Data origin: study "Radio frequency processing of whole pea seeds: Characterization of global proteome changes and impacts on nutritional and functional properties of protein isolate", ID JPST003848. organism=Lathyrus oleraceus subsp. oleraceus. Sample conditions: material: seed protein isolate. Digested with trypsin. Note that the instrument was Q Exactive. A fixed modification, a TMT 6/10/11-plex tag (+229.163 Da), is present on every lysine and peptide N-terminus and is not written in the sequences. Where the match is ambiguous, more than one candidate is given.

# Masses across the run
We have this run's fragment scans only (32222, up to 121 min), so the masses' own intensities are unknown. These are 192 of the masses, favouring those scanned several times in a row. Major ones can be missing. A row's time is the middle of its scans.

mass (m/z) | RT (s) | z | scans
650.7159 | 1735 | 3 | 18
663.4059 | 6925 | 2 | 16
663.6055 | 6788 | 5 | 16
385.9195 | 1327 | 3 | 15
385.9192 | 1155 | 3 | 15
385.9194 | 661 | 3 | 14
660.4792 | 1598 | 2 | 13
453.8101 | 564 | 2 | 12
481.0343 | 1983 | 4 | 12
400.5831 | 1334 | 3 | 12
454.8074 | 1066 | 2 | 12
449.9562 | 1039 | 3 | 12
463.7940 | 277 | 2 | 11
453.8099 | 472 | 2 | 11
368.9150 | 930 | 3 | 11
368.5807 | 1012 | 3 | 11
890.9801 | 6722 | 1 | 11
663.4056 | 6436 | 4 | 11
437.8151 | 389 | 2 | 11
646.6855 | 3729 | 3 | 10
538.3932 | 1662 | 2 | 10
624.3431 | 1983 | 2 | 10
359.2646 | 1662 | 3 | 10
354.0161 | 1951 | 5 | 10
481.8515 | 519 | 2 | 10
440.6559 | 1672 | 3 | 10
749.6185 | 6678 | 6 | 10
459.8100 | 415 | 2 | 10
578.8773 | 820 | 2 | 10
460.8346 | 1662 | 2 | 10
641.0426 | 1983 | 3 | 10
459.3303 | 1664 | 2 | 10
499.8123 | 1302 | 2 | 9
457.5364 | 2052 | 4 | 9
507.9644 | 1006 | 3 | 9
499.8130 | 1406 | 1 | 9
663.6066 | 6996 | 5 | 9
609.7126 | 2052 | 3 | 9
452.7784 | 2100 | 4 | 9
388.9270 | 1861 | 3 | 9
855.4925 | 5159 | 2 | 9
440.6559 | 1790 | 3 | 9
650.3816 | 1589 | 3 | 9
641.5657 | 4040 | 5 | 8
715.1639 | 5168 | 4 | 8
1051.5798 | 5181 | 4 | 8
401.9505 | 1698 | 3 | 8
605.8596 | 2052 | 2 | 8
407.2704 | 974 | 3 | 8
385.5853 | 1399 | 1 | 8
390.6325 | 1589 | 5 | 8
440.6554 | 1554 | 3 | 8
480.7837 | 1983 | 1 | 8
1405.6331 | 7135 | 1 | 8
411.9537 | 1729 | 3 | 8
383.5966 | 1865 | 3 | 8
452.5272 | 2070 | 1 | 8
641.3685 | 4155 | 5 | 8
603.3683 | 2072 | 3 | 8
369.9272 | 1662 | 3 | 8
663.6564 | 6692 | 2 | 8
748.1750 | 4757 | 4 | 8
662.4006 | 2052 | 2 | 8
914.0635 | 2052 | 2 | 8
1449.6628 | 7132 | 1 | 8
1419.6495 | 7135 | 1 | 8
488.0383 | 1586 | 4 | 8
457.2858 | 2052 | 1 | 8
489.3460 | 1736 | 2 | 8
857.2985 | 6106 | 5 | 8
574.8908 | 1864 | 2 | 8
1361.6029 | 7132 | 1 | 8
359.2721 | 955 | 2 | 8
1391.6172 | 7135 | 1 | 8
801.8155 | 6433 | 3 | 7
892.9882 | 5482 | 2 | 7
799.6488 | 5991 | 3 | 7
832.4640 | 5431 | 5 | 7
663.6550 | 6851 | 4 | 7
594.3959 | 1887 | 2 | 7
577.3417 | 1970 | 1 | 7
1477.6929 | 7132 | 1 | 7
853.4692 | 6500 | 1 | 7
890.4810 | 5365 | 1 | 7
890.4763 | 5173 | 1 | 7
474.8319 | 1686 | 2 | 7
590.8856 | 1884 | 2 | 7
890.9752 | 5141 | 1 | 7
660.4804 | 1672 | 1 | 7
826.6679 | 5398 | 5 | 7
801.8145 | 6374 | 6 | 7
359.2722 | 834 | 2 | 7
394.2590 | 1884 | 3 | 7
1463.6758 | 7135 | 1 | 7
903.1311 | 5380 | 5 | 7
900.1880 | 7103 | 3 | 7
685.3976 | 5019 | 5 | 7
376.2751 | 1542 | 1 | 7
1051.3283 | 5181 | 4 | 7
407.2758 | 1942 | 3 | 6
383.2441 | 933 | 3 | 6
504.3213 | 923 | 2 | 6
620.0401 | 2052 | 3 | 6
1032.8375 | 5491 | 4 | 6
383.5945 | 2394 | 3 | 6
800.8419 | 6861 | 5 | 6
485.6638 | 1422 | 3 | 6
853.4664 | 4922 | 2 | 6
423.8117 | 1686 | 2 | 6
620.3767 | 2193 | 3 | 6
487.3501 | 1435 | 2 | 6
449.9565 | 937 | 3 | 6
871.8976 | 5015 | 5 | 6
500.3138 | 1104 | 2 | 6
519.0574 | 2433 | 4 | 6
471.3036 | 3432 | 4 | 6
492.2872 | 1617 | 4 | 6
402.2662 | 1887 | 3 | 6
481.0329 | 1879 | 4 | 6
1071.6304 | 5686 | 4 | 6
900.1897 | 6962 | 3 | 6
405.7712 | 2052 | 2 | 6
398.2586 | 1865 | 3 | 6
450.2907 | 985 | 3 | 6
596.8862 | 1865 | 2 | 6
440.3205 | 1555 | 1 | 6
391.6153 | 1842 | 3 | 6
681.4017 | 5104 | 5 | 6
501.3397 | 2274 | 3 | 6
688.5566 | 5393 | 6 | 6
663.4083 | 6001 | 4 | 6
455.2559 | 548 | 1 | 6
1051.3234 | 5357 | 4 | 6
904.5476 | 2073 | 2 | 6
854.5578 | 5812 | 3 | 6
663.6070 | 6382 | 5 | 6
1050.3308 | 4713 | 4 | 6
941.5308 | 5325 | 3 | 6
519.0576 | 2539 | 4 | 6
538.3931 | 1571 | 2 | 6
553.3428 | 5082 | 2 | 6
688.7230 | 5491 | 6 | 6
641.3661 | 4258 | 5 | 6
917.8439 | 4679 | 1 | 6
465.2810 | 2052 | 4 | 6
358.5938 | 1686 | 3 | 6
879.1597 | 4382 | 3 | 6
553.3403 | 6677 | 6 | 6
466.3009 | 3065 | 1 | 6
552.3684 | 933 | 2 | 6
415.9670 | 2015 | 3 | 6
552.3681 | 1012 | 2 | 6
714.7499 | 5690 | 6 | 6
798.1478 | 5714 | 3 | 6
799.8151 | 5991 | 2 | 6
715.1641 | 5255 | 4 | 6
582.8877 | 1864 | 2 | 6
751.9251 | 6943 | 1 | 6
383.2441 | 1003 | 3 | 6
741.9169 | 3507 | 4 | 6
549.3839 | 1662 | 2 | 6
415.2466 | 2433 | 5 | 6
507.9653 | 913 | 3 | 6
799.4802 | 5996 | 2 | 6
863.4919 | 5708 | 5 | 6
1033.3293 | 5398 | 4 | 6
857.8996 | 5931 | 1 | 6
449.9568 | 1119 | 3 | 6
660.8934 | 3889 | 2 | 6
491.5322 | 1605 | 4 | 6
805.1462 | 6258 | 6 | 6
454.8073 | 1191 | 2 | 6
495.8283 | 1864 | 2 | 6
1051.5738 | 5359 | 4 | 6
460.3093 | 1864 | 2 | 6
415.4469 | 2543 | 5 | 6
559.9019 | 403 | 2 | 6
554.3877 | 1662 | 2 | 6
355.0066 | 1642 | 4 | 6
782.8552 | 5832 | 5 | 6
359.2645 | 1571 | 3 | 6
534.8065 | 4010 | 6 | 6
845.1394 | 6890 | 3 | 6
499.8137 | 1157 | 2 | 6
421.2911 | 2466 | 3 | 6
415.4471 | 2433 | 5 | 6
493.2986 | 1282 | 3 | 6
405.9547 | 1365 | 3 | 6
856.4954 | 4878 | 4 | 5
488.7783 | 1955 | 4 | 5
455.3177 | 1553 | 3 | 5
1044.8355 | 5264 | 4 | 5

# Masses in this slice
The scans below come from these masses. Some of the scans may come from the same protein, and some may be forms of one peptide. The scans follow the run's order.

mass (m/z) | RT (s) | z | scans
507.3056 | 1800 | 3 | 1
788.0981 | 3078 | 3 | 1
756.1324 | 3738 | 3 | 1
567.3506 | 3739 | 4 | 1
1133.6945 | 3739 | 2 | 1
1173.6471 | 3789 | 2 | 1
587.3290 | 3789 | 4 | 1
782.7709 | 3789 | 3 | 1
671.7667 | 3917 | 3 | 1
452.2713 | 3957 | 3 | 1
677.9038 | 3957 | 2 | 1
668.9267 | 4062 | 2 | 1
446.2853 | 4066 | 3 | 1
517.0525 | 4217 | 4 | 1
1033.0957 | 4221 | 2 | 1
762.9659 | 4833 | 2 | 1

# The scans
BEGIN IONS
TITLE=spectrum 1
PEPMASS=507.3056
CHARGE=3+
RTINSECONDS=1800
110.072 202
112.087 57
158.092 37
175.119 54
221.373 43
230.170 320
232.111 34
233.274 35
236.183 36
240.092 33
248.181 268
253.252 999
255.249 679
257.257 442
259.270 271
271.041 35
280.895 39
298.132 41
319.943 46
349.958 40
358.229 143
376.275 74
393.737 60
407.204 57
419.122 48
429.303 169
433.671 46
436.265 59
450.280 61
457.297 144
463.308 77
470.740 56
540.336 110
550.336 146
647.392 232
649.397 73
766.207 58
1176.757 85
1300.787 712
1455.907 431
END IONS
What it could be: {"QVM[Oxidation]IRPSSK": 0.90}
Source protein: 40S ribosomal protein S15a-1 (KIW84_071294, A0A9D4VJ20)
Marked peaks: 112.087: imm. R-NH3 | 230.170: tag ion | 358.229: b_1+ | 376.275: y_1+ | 393.737: y_5-NH3++ | 429.303: a_2+ | 450.280: y_6-NH3++ | 457.297: b_2+ | 463.308: y_2+ | 540.336: b_3-CH4SO+ | 550.336: y_3+ | 647.392: y_4+

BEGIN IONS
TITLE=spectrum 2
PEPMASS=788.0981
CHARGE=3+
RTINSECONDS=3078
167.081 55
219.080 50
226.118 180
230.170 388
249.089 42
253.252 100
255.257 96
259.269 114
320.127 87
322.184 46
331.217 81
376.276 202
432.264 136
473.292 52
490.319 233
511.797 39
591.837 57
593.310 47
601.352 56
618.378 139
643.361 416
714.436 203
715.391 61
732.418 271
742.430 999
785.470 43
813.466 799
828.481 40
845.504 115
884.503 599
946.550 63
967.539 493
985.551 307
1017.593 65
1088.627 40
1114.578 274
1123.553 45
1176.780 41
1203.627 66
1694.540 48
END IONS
What it could be: {"TTPGGVAATM[Oxidation]AAAATLNQNK": 0.99}
Source protein: SMP domain-containing protein (KIW84_061670, A0A9D4W6B4)
Marked peaks: 219.080: M[Oxidation]A internal | 230.170: tag ion | 249.089: TM[Oxidation] internal | 320.127: ATM[Oxidation] internal | 331.217: b_1+ | 376.276: y_1+ | 432.264: b_2+ | 473.292: y_2-NH3+ | 490.319: y_2+ | 601.352: y_3-NH3+ | 618.378: y_3+ | 643.361: b_5+ | 714.436: a_6+ | 715.391: y_4-NH3+ | 732.418: y_4+ | 742.430: b_6+ | 785.470: a_7+ | 813.466: b_7+ | 828.481: y_5-NH3+ | 845.504: y_5+ | 884.503: b_8+ | 946.550: y_6+ | 967.539: b_9-H2O+ | 985.551: b_9+ | 1017.593: y_7+ | 1088.627: y_8+ | 1114.578: b_10-H2O+ | 1203.627: b_11+

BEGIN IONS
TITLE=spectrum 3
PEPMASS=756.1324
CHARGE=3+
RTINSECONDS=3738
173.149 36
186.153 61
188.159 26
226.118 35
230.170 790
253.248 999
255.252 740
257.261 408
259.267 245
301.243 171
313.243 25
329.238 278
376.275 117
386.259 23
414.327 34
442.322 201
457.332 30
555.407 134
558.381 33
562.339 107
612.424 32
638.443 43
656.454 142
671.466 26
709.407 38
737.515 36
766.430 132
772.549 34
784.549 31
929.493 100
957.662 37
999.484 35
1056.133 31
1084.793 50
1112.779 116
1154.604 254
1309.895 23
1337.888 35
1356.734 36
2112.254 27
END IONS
What it could be: {"VILTVKPQYGFGEK": 0.99}
Source protein: peptidylprolyl isomerase (KIW84_046116, A0A9D4XQM5)
Marked peaks: 230.170: tag ion | 301.243: a_1+ | 329.238: b_1+ | 376.275: y_1+ | 414.327: a_2+ | 442.322: b_2+ | 555.407: b_3+ | 558.381: TVK internal | 562.339: y_3+ | 638.443: b_4-H2O+ | 656.454: b_4+ | 671.466: LTVK internal | 709.407: y_4+ | 737.515: b_5-H2O+ | 766.430: y_5+ | 929.493: y_6+ | 1112.779: b_6+ | 1154.604: y_8+ | 1309.895: a_8+ | 1337.888: b_8+

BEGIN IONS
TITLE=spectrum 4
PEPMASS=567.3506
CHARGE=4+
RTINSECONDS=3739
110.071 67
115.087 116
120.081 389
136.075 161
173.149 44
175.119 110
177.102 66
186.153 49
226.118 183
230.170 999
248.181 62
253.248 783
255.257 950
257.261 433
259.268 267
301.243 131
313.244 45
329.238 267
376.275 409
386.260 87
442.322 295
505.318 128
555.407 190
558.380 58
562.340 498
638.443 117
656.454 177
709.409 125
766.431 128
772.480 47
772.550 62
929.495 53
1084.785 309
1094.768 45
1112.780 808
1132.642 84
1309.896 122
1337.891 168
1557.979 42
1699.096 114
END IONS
The same neutral mass as scan 3, in a different charge state and at about the same time. Shared peaks include scan 3's b_4+, b_6+, b_8+, y_1+, y_3+, y_4+, y_5+ and y_6+.
What it could be: {"VILTVKPQYGFGEK": 0.99}
Source protein: peptidylprolyl isomerase (KIW84_046116, A0A9D4XQM5)
Marked peaks: 120.081: imm. F | 136.075: imm. Y | 226.118: PQ internal | 230.170: tag ion | 301.243: a_1+ | 329.238: b_1+ | 376.275: y_1+ | 442.322: b_2+ | 505.318: y_2+ | 555.407: b_3+ | 558.380: TVK internal | 562.340: y_3+ | 638.443: b_4-H2O+ | 656.454: b_4+ | 709.409: y_4+ | 766.431: y_5+ | 929.495: y_6+ | 1084.785: a_6+ | 1094.768: b_6-H2O+ | 1112.780: b_6+ | 1309.896: a_8+ | 1337.891: b_8+ | 1557.979: b_10+

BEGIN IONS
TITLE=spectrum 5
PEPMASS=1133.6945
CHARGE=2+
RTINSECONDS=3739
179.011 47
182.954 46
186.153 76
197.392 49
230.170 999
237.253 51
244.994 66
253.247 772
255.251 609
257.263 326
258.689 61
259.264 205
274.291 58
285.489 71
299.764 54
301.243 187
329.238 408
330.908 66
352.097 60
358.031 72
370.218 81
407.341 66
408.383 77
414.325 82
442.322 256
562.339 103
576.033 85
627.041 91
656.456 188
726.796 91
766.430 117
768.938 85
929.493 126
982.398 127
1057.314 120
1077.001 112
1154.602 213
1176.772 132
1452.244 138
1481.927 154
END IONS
The same neutral mass as scan 3, in a different charge state and at about the same time. Shared peaks include scan 3's b_1+, b_2+, b_4+, y_3+, y_5+, y_6+ and y_8+.
What it could be: {"VILTVKPQYGFGEK": 0.99}
Source protein: peptidylprolyl isomerase (KIW84_046116, A0A9D4XQM5)
Marked peaks: 230.170: tag ion | 301.243: a_1+ | 329.238: b_1+ | 414.325: a_2+ | 442.322: b_2+ | 562.339: y_3+ | 656.456: b_4+ | 766.430: y_5+ | 929.493: y_6+ | 1154.602: y_8+

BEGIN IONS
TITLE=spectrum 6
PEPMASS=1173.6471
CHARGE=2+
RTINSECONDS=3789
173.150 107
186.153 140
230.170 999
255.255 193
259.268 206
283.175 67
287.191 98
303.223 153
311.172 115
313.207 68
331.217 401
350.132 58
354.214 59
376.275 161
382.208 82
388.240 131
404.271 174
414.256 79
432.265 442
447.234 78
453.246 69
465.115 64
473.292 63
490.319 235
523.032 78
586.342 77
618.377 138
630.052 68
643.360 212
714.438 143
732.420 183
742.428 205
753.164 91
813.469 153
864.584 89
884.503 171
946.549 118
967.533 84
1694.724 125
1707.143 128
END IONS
Against scan 2, the neutral mass is about 15.99 Da lighter. Recurring here: scan 2's b_6+, b_7+, b_8+, y_1+, y_2+, y_3+, y_4+ and y_6+.
What it could be: {"TTPGGVAATMAAAATLNQNK": 0.99}
Source protein: SMP domain-containing protein (KIW84_061670, A0A9D4W6B4)
Marked peaks: 230.170: tag ion | 303.223: a_1+ | 311.172: PGGV internal | 331.217: b_1+ | 376.275: y_1+ | 382.208: PGGVA internal | 404.271: a_2+ | 414.256: b_2-H2O+ | 432.265: b_2+ | 453.246: PGGVAA internal | 473.292: y_2-NH3+ | 490.319: y_2+ | 586.342: b_4+ | 618.377: y_3+ | 643.360: b_5+ | 714.438: a_6+ | 732.420: y_4+ | 742.428: b_6+ | 813.469: b_7+ | 884.503: b_8+ | 946.549: y_6+ | 967.533: b_9-H2O+

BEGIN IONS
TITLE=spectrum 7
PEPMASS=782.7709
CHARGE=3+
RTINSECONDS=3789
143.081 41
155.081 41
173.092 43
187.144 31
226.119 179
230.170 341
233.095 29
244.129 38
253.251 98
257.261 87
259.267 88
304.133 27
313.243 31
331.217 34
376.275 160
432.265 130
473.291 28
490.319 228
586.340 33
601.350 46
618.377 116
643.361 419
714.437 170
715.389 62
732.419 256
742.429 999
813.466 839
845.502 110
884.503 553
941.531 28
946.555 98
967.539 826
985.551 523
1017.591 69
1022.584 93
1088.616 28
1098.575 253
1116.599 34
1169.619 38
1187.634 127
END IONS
The same neutral mass as scan 6, at another charge and at about the same time. The peaks in common include scan 6's b_6+, b_7+, b_8+, y_1+, y_2+, y_3+, y_4+ and y_6+.
What it could be: {"TTPGGVAATMAAAATLNQNK": 0.99}
Source protein: SMP domain-containing protein (KIW84_061670, A0A9D4W6B4)
Marked peaks: 143.081: AA internal | 155.081: PG internal | 173.092: AT internal | 226.119: AAT-H2O internal | 230.170: tag ion | 233.095: TM internal | 244.129: AAT internal | 304.133: ATM internal | 331.217: b_1+ | 376.275: y_1+ | 432.265: b_2+ | 473.291: y_2-NH3+ | 490.319: y_2+ | 586.340: b_4+ | 601.350: y_3-NH3+ | 618.377: y_3+ | 643.361: b_5+ | 714.437: a_6+ | 715.389: y_4-NH3+ | 732.419: y_4+ | 742.429: b_6+ | 813.466: b_7+ | 845.502: y_5+ | 884.503: b_8+ | 946.555: y_6+ | 967.539: b_9-H2O+ | 985.551: b_9+ | 1017.591: y_7+ | 1088.616: y_8+ | 1098.575: b_10-H2O+ | 1116.599: b_10+ | 1169.619: b_11-H2O+ | 1187.634: b_11+

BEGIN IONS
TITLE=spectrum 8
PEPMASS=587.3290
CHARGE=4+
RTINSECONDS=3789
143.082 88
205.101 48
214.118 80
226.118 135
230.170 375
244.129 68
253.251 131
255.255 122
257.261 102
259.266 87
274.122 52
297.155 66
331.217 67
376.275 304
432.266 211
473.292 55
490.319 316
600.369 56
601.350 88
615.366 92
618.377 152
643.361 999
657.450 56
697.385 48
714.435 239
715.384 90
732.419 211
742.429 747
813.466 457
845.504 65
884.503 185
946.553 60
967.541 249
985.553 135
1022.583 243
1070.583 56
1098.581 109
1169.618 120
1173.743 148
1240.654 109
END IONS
The same neutral mass as scan 7, in a different charge state and at about the same time. Shared peaks include scan 7's b_8+, b_9+, y_1+, y_2+, y_3+, y_4+, y_5+ and y_6+.
What it could be: {"TTPGGVAATMAAAATLNQNK": 0.99}
Source protein: SMP domain-containing protein (KIW84_061670, A0A9D4W6B4)
Marked peaks: 143.082: AA internal | 214.118: GGV internal | 226.118: AAT-H2O internal | 230.170: tag ion | 244.129: AAT internal | 274.122: MAA internal | 331.217: b_1+ | 376.275: y_1+ | 432.266: b_2+ | 473.292: y_2-NH3+ | 490.319: y_2+ | 600.369: y_3-H2O+ | 601.350: y_3-NH3+ | 615.366: a_5+ | 618.377: y_3+ | 643.361: b_5+ | 714.435: a_6+ | 732.419: y_4+ | 742.429: b_6+ | 813.466: b_7+ | 845.504: y_5+ | 884.503: b_8+ | 946.553: y_6+ | 967.541: b_9-H2O+ | 985.553: b_9+ | 1098.581: b_10-H2O+ | 1169.618: b_11-H2O+ | 1240.654: b_12-H2O+

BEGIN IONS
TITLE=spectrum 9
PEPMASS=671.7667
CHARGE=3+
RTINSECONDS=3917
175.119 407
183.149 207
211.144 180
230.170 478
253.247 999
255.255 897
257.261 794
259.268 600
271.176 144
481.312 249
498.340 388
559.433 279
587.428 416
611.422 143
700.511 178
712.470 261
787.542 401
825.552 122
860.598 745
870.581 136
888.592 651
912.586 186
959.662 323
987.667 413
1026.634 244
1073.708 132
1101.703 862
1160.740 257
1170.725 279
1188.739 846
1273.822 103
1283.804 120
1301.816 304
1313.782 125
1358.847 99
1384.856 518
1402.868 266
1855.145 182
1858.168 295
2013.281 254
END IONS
What it could be: {"KLSGNGQHKK": 0.40}
Source protein: Uncharacterized protein (KIW84_012631, A0A9D5BIG2), if the peptide is right
Marked peaks: 230.170: tag ion | 559.433: a_1+ | 587.428: b_1+ | 700.511: b_2+ | 787.542: b_3+ | 870.581: y_3+ | 2013.281: precursor+

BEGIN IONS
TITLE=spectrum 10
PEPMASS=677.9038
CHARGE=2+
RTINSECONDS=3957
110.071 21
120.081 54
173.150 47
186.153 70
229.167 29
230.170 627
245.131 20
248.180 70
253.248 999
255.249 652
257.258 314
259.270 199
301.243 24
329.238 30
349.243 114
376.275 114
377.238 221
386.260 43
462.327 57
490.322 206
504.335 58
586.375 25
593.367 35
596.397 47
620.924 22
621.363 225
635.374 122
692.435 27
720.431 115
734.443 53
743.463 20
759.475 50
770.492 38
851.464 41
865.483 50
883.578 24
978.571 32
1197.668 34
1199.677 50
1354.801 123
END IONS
What it could be: {"FLMVMQK": 0.99}
Source protein: a variant or close relative of 40S ribosomal protein S15a-1 (KIW84_071294, A0A9D4VJ20)
Marked peaks: 120.081: imm. F | 230.170: tag ion | 349.243: a_1+ | 376.275: y_1+ | 377.238: b_1+ | 462.327: a_2+ | 490.322: b_2+ | 504.335: y_2+ | 593.367: a_3+ | 621.363: b_3+ | 635.374: y_3+ | 692.435: a_4+ | 720.431: b_4+ | 734.443: y_4+ | 851.464: b_5+ | 865.483: y_5+ | 978.571: y_6+ | 1354.801: precursor+

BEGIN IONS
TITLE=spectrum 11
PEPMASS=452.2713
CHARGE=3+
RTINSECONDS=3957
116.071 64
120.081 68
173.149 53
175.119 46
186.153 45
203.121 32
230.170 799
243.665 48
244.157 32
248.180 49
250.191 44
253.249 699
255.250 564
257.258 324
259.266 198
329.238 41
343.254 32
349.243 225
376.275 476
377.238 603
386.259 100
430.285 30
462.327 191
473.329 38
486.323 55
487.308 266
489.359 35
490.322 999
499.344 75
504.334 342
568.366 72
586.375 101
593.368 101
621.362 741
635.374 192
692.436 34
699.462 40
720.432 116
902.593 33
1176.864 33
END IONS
Same neutral mass as scan 10, in a different charge state and at about the same time. Recurring here: scan 10's b_1+, b_2+, b_3+, b_4+, y_1+, y_2+ and y_3+.
What it could be: {"FLMVMQK": 0.99}
Source protein: a variant or close relative of 40S ribosomal protein S15a-1 (KIW84_071294, A0A9D4VJ20)
Marked peaks: 120.081: imm. F | 230.170: tag ion | 244.157: y_2-NH3++ | 349.243: a_1+ | 376.275: y_1+ | 377.238: b_1+ | 462.327: a_2+ | 486.323: y_2-H2O+ | 487.308: y_2-NH3+ | 490.322: b_2+ | 504.334: y_2+ | 593.368: a_3+ | 621.362: b_3+ | 635.374: y_3+ | 692.436: a_4+ | 720.432: b_4+

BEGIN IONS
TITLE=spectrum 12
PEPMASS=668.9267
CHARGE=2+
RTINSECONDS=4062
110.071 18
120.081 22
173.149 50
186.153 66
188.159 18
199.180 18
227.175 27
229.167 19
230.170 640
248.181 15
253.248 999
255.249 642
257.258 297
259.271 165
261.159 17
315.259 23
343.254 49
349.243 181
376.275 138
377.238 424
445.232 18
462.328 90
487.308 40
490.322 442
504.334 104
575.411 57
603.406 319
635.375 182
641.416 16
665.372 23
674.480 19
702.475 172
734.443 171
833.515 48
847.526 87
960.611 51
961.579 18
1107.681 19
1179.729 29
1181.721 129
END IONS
What it could be: {"FLIVMQK": 0.99}
Source protein: 40S ribosomal protein S15a-1 (KIW84_071294, A0A9D4VJ20)
Marked peaks: 120.081: imm. F | 199.180: LI-CO internal | 227.175: LI internal | 230.170: tag ion | 349.243: a_1+ | 376.275: y_1+ | 377.238: b_1+ | 462.328: a_2+ | 487.308: y_2-NH3+ | 490.322: b_2+ | 504.334: y_2+ | 575.411: a_3+ | 603.406: b_3+ | 635.375: y_3+ | 674.480: a_4+ | 702.475: b_4+ | 734.443: y_4+ | 833.515: b_5+ | 847.526: y_5+ | 960.611: y_6+ | 961.579: b_6+

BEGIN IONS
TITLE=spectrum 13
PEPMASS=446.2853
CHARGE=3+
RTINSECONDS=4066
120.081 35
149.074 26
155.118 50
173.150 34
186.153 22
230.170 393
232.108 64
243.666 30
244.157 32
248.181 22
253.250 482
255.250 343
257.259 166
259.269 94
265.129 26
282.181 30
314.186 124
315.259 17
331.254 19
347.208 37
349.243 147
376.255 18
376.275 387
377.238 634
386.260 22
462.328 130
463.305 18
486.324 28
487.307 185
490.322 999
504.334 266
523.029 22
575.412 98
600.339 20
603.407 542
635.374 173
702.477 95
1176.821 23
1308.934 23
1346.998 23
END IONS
The same neutral mass as scan 12, at another charge and at about the same time. Shared peaks include that scan's b_1+, b_2+, b_3+, b_4+, y_1+, y_2+ and y_3+.
What it could be: {"FLIVMQK": 0.99}
Source protein: 40S ribosomal protein S15a-1 (KIW84_071294, A0A9D4VJ20)
Marked peaks: 120.081: imm. F | 230.170: tag ion | 244.157: y_2-NH3++ | 349.243: a_1+ | 376.275: y_1+ | 377.238: b_1+ | 462.328: a_2+ | 486.324: y_2-H2O+ | 487.307: y_2-NH3+ | 490.322: b_2+ | 504.334: y_2+ | 575.412: a_3+ | 603.407: b_3+ | 635.374: y_3+ | 702.477: b_4+

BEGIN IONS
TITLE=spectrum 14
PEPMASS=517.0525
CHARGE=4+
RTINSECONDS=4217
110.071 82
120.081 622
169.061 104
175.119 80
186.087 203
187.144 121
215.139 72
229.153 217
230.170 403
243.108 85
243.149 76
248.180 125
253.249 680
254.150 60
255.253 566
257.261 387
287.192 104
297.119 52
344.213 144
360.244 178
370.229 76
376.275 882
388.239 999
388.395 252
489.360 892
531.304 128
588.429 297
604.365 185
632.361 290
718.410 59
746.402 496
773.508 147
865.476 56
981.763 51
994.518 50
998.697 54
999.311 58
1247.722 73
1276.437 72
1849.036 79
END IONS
What it could be: {"GTPFNFTLGQGQVIK": 0.99}
Source protein: peptidylprolyl isomerase (KIW84_046116, A0A9D4XQM5)
Marked peaks: 120.081: imm. F | 186.087: GQ internal | 187.144: TL-CO internal | 215.139: TL internal | 230.170: tag ion | 243.108: GQG internal | 287.192: b_1+ | 360.244: a_2+ | 370.229: b_2-H2O+ | 376.275: y_1+ | 388.239: b_2+ | 489.360: y_2+ | 588.429: y_3+ | 604.365: a_4+ | 632.361: b_4+ | 718.410: a_5+ | 746.402: b_5+ | 773.508: y_5+ | 994.518: b_7+

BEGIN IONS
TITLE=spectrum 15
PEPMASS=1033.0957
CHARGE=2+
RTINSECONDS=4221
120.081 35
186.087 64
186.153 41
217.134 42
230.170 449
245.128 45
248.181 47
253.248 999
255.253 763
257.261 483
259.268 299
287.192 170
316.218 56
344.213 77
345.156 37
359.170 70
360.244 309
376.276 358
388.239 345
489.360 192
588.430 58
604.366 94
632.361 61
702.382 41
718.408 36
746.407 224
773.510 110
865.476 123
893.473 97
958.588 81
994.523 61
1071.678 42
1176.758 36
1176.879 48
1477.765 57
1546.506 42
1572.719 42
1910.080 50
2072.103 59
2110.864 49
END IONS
The same neutral mass as scan 14, in a different charge state and at about the same time. Recurring here: that scan's b_2+, b_4+, b_5+, b_7+, y_1+, y_2+, y_3+ and y_5+.
What it could be: {"GTPFNFTLGQGQVIK": 0.99}
Source protein: peptidylprolyl isomerase (KIW84_046116, A0A9D4XQM5)
Marked peaks: 120.081: imm. F | 230.170: tag ion | 287.192: b_1+ | 359.170: PFN internal | 360.244: a_2+ | 376.276: y_1+ | 388.239: b_2+ | 489.360: y_2+ | 588.430: y_3+ | 604.366: a_4+ | 632.361: b_4+ | 718.408: a_5+ | 746.407: b_5+ | 773.510: y_5+ | 865.476: a_6+ | 893.473: b_6+ | 958.588: y_7+ | 994.523: b_7+ | 1071.678: y_8+ | 1477.765: b_12+

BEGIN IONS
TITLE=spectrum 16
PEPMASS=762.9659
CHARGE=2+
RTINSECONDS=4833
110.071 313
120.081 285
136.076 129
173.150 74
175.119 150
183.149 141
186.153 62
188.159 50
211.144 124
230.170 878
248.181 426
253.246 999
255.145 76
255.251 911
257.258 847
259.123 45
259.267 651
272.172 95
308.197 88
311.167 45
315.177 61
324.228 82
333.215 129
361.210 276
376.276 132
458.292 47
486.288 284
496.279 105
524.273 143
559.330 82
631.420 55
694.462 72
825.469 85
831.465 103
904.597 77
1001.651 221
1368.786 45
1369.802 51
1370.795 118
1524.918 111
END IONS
What it could be: {"MYPPIPLLVPR": 0.90}
Source protein: Cytochrome P450 (KIW84_041938, A0A9D4X9Y2)
Marked peaks: 136.076: imm. Y | 175.119: y_1+ | 230.170: tag ion | 255.145: y_2-NH3+ | 272.172: y_2+ | 333.215: a_1+ | 361.210: b_1+ | 496.279: a_2+ | 524.273: b_2+ | 694.462: y_6+ | 831.465: b_5+ | 904.597: y_8+ | 1001.651: y_9+ | 1524.918: precursor+

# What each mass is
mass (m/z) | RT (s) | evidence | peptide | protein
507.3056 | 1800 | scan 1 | QVM[Oxidation]IRPSSK | 40S ribosomal protein S15a-1 (A0A9D4VJ20)
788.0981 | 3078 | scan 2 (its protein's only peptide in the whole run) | TTPGGVAATM[Oxidation]AAAATLNQNK | SMP domain-containing protein (A0A9D4W6B4) (rests on one peptide)
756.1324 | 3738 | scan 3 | VILTVKPQYGFGEK | peptidylprolyl isomerase (A0A9D4XQM5)
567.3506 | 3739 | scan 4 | VILTVKPQYGFGEK | peptidylprolyl isomerase (A0A9D4XQM5)
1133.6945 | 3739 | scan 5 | VILTVKPQYGFGEK | peptidylprolyl isomerase (A0A9D4XQM5)
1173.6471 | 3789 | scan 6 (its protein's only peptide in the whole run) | TTPGGVAATMAAAATLNQNK | SMP domain-containing protein (A0A9D4W6B4) (rests on one peptide)
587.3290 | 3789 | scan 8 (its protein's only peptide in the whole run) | TTPGGVAATMAAAATLNQNK | SMP domain-containing protein (A0A9D4W6B4) (rests on one peptide)
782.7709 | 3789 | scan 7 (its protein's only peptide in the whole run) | TTPGGVAATMAAAATLNQNK | SMP domain-containing protein (A0A9D4W6B4) (rests on one peptide)
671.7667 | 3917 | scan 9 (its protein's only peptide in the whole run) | KLSGNGQHKK (only a guess) | Uncharacterized protein (A0A9D5BIG2), if the peptide is right (rests on one peptide)
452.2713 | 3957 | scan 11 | FLMVMQK | a variant or close relative of 40S ribosomal protein S15a-1 (A0A9D4VJ20)
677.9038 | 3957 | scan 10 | FLMVMQK | a variant or close relative of 40S ribosomal protein S15a-1 (A0A9D4VJ20)
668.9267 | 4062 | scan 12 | FLIVMQK | 40S ribosomal protein S15a-1 (A0A9D4VJ20)
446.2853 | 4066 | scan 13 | FLIVMQK | 40S ribosomal protein S15a-1 (A0A9D4VJ20)
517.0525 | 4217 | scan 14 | GTPFNFTLGQGQVIK | peptidylprolyl isomerase (A0A9D4XQM5)
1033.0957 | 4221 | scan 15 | GTPFNFTLGQGQVIK | peptidylprolyl isomerase (A0A9D4XQM5)
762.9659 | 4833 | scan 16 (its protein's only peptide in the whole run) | MYPPIPLLVPR | Cytochrome P450 (A0A9D4X9Y2) (rests on one peptide)

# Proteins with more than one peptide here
- Scans 1, 10, 11, 12 and 13: 3 peptides of 40S ribosomal protein S15a-1 (KIW84_071294, A0A9D4VJ20) or of its close relatives.
- Scans 3, 4, 5, 14 and 15: 2 peptides of peptidylprolyl isomerase (KIW84_046116, A0A9D4XQM5). These scans cover residues 82-96 and 223-236 of its 575 residues.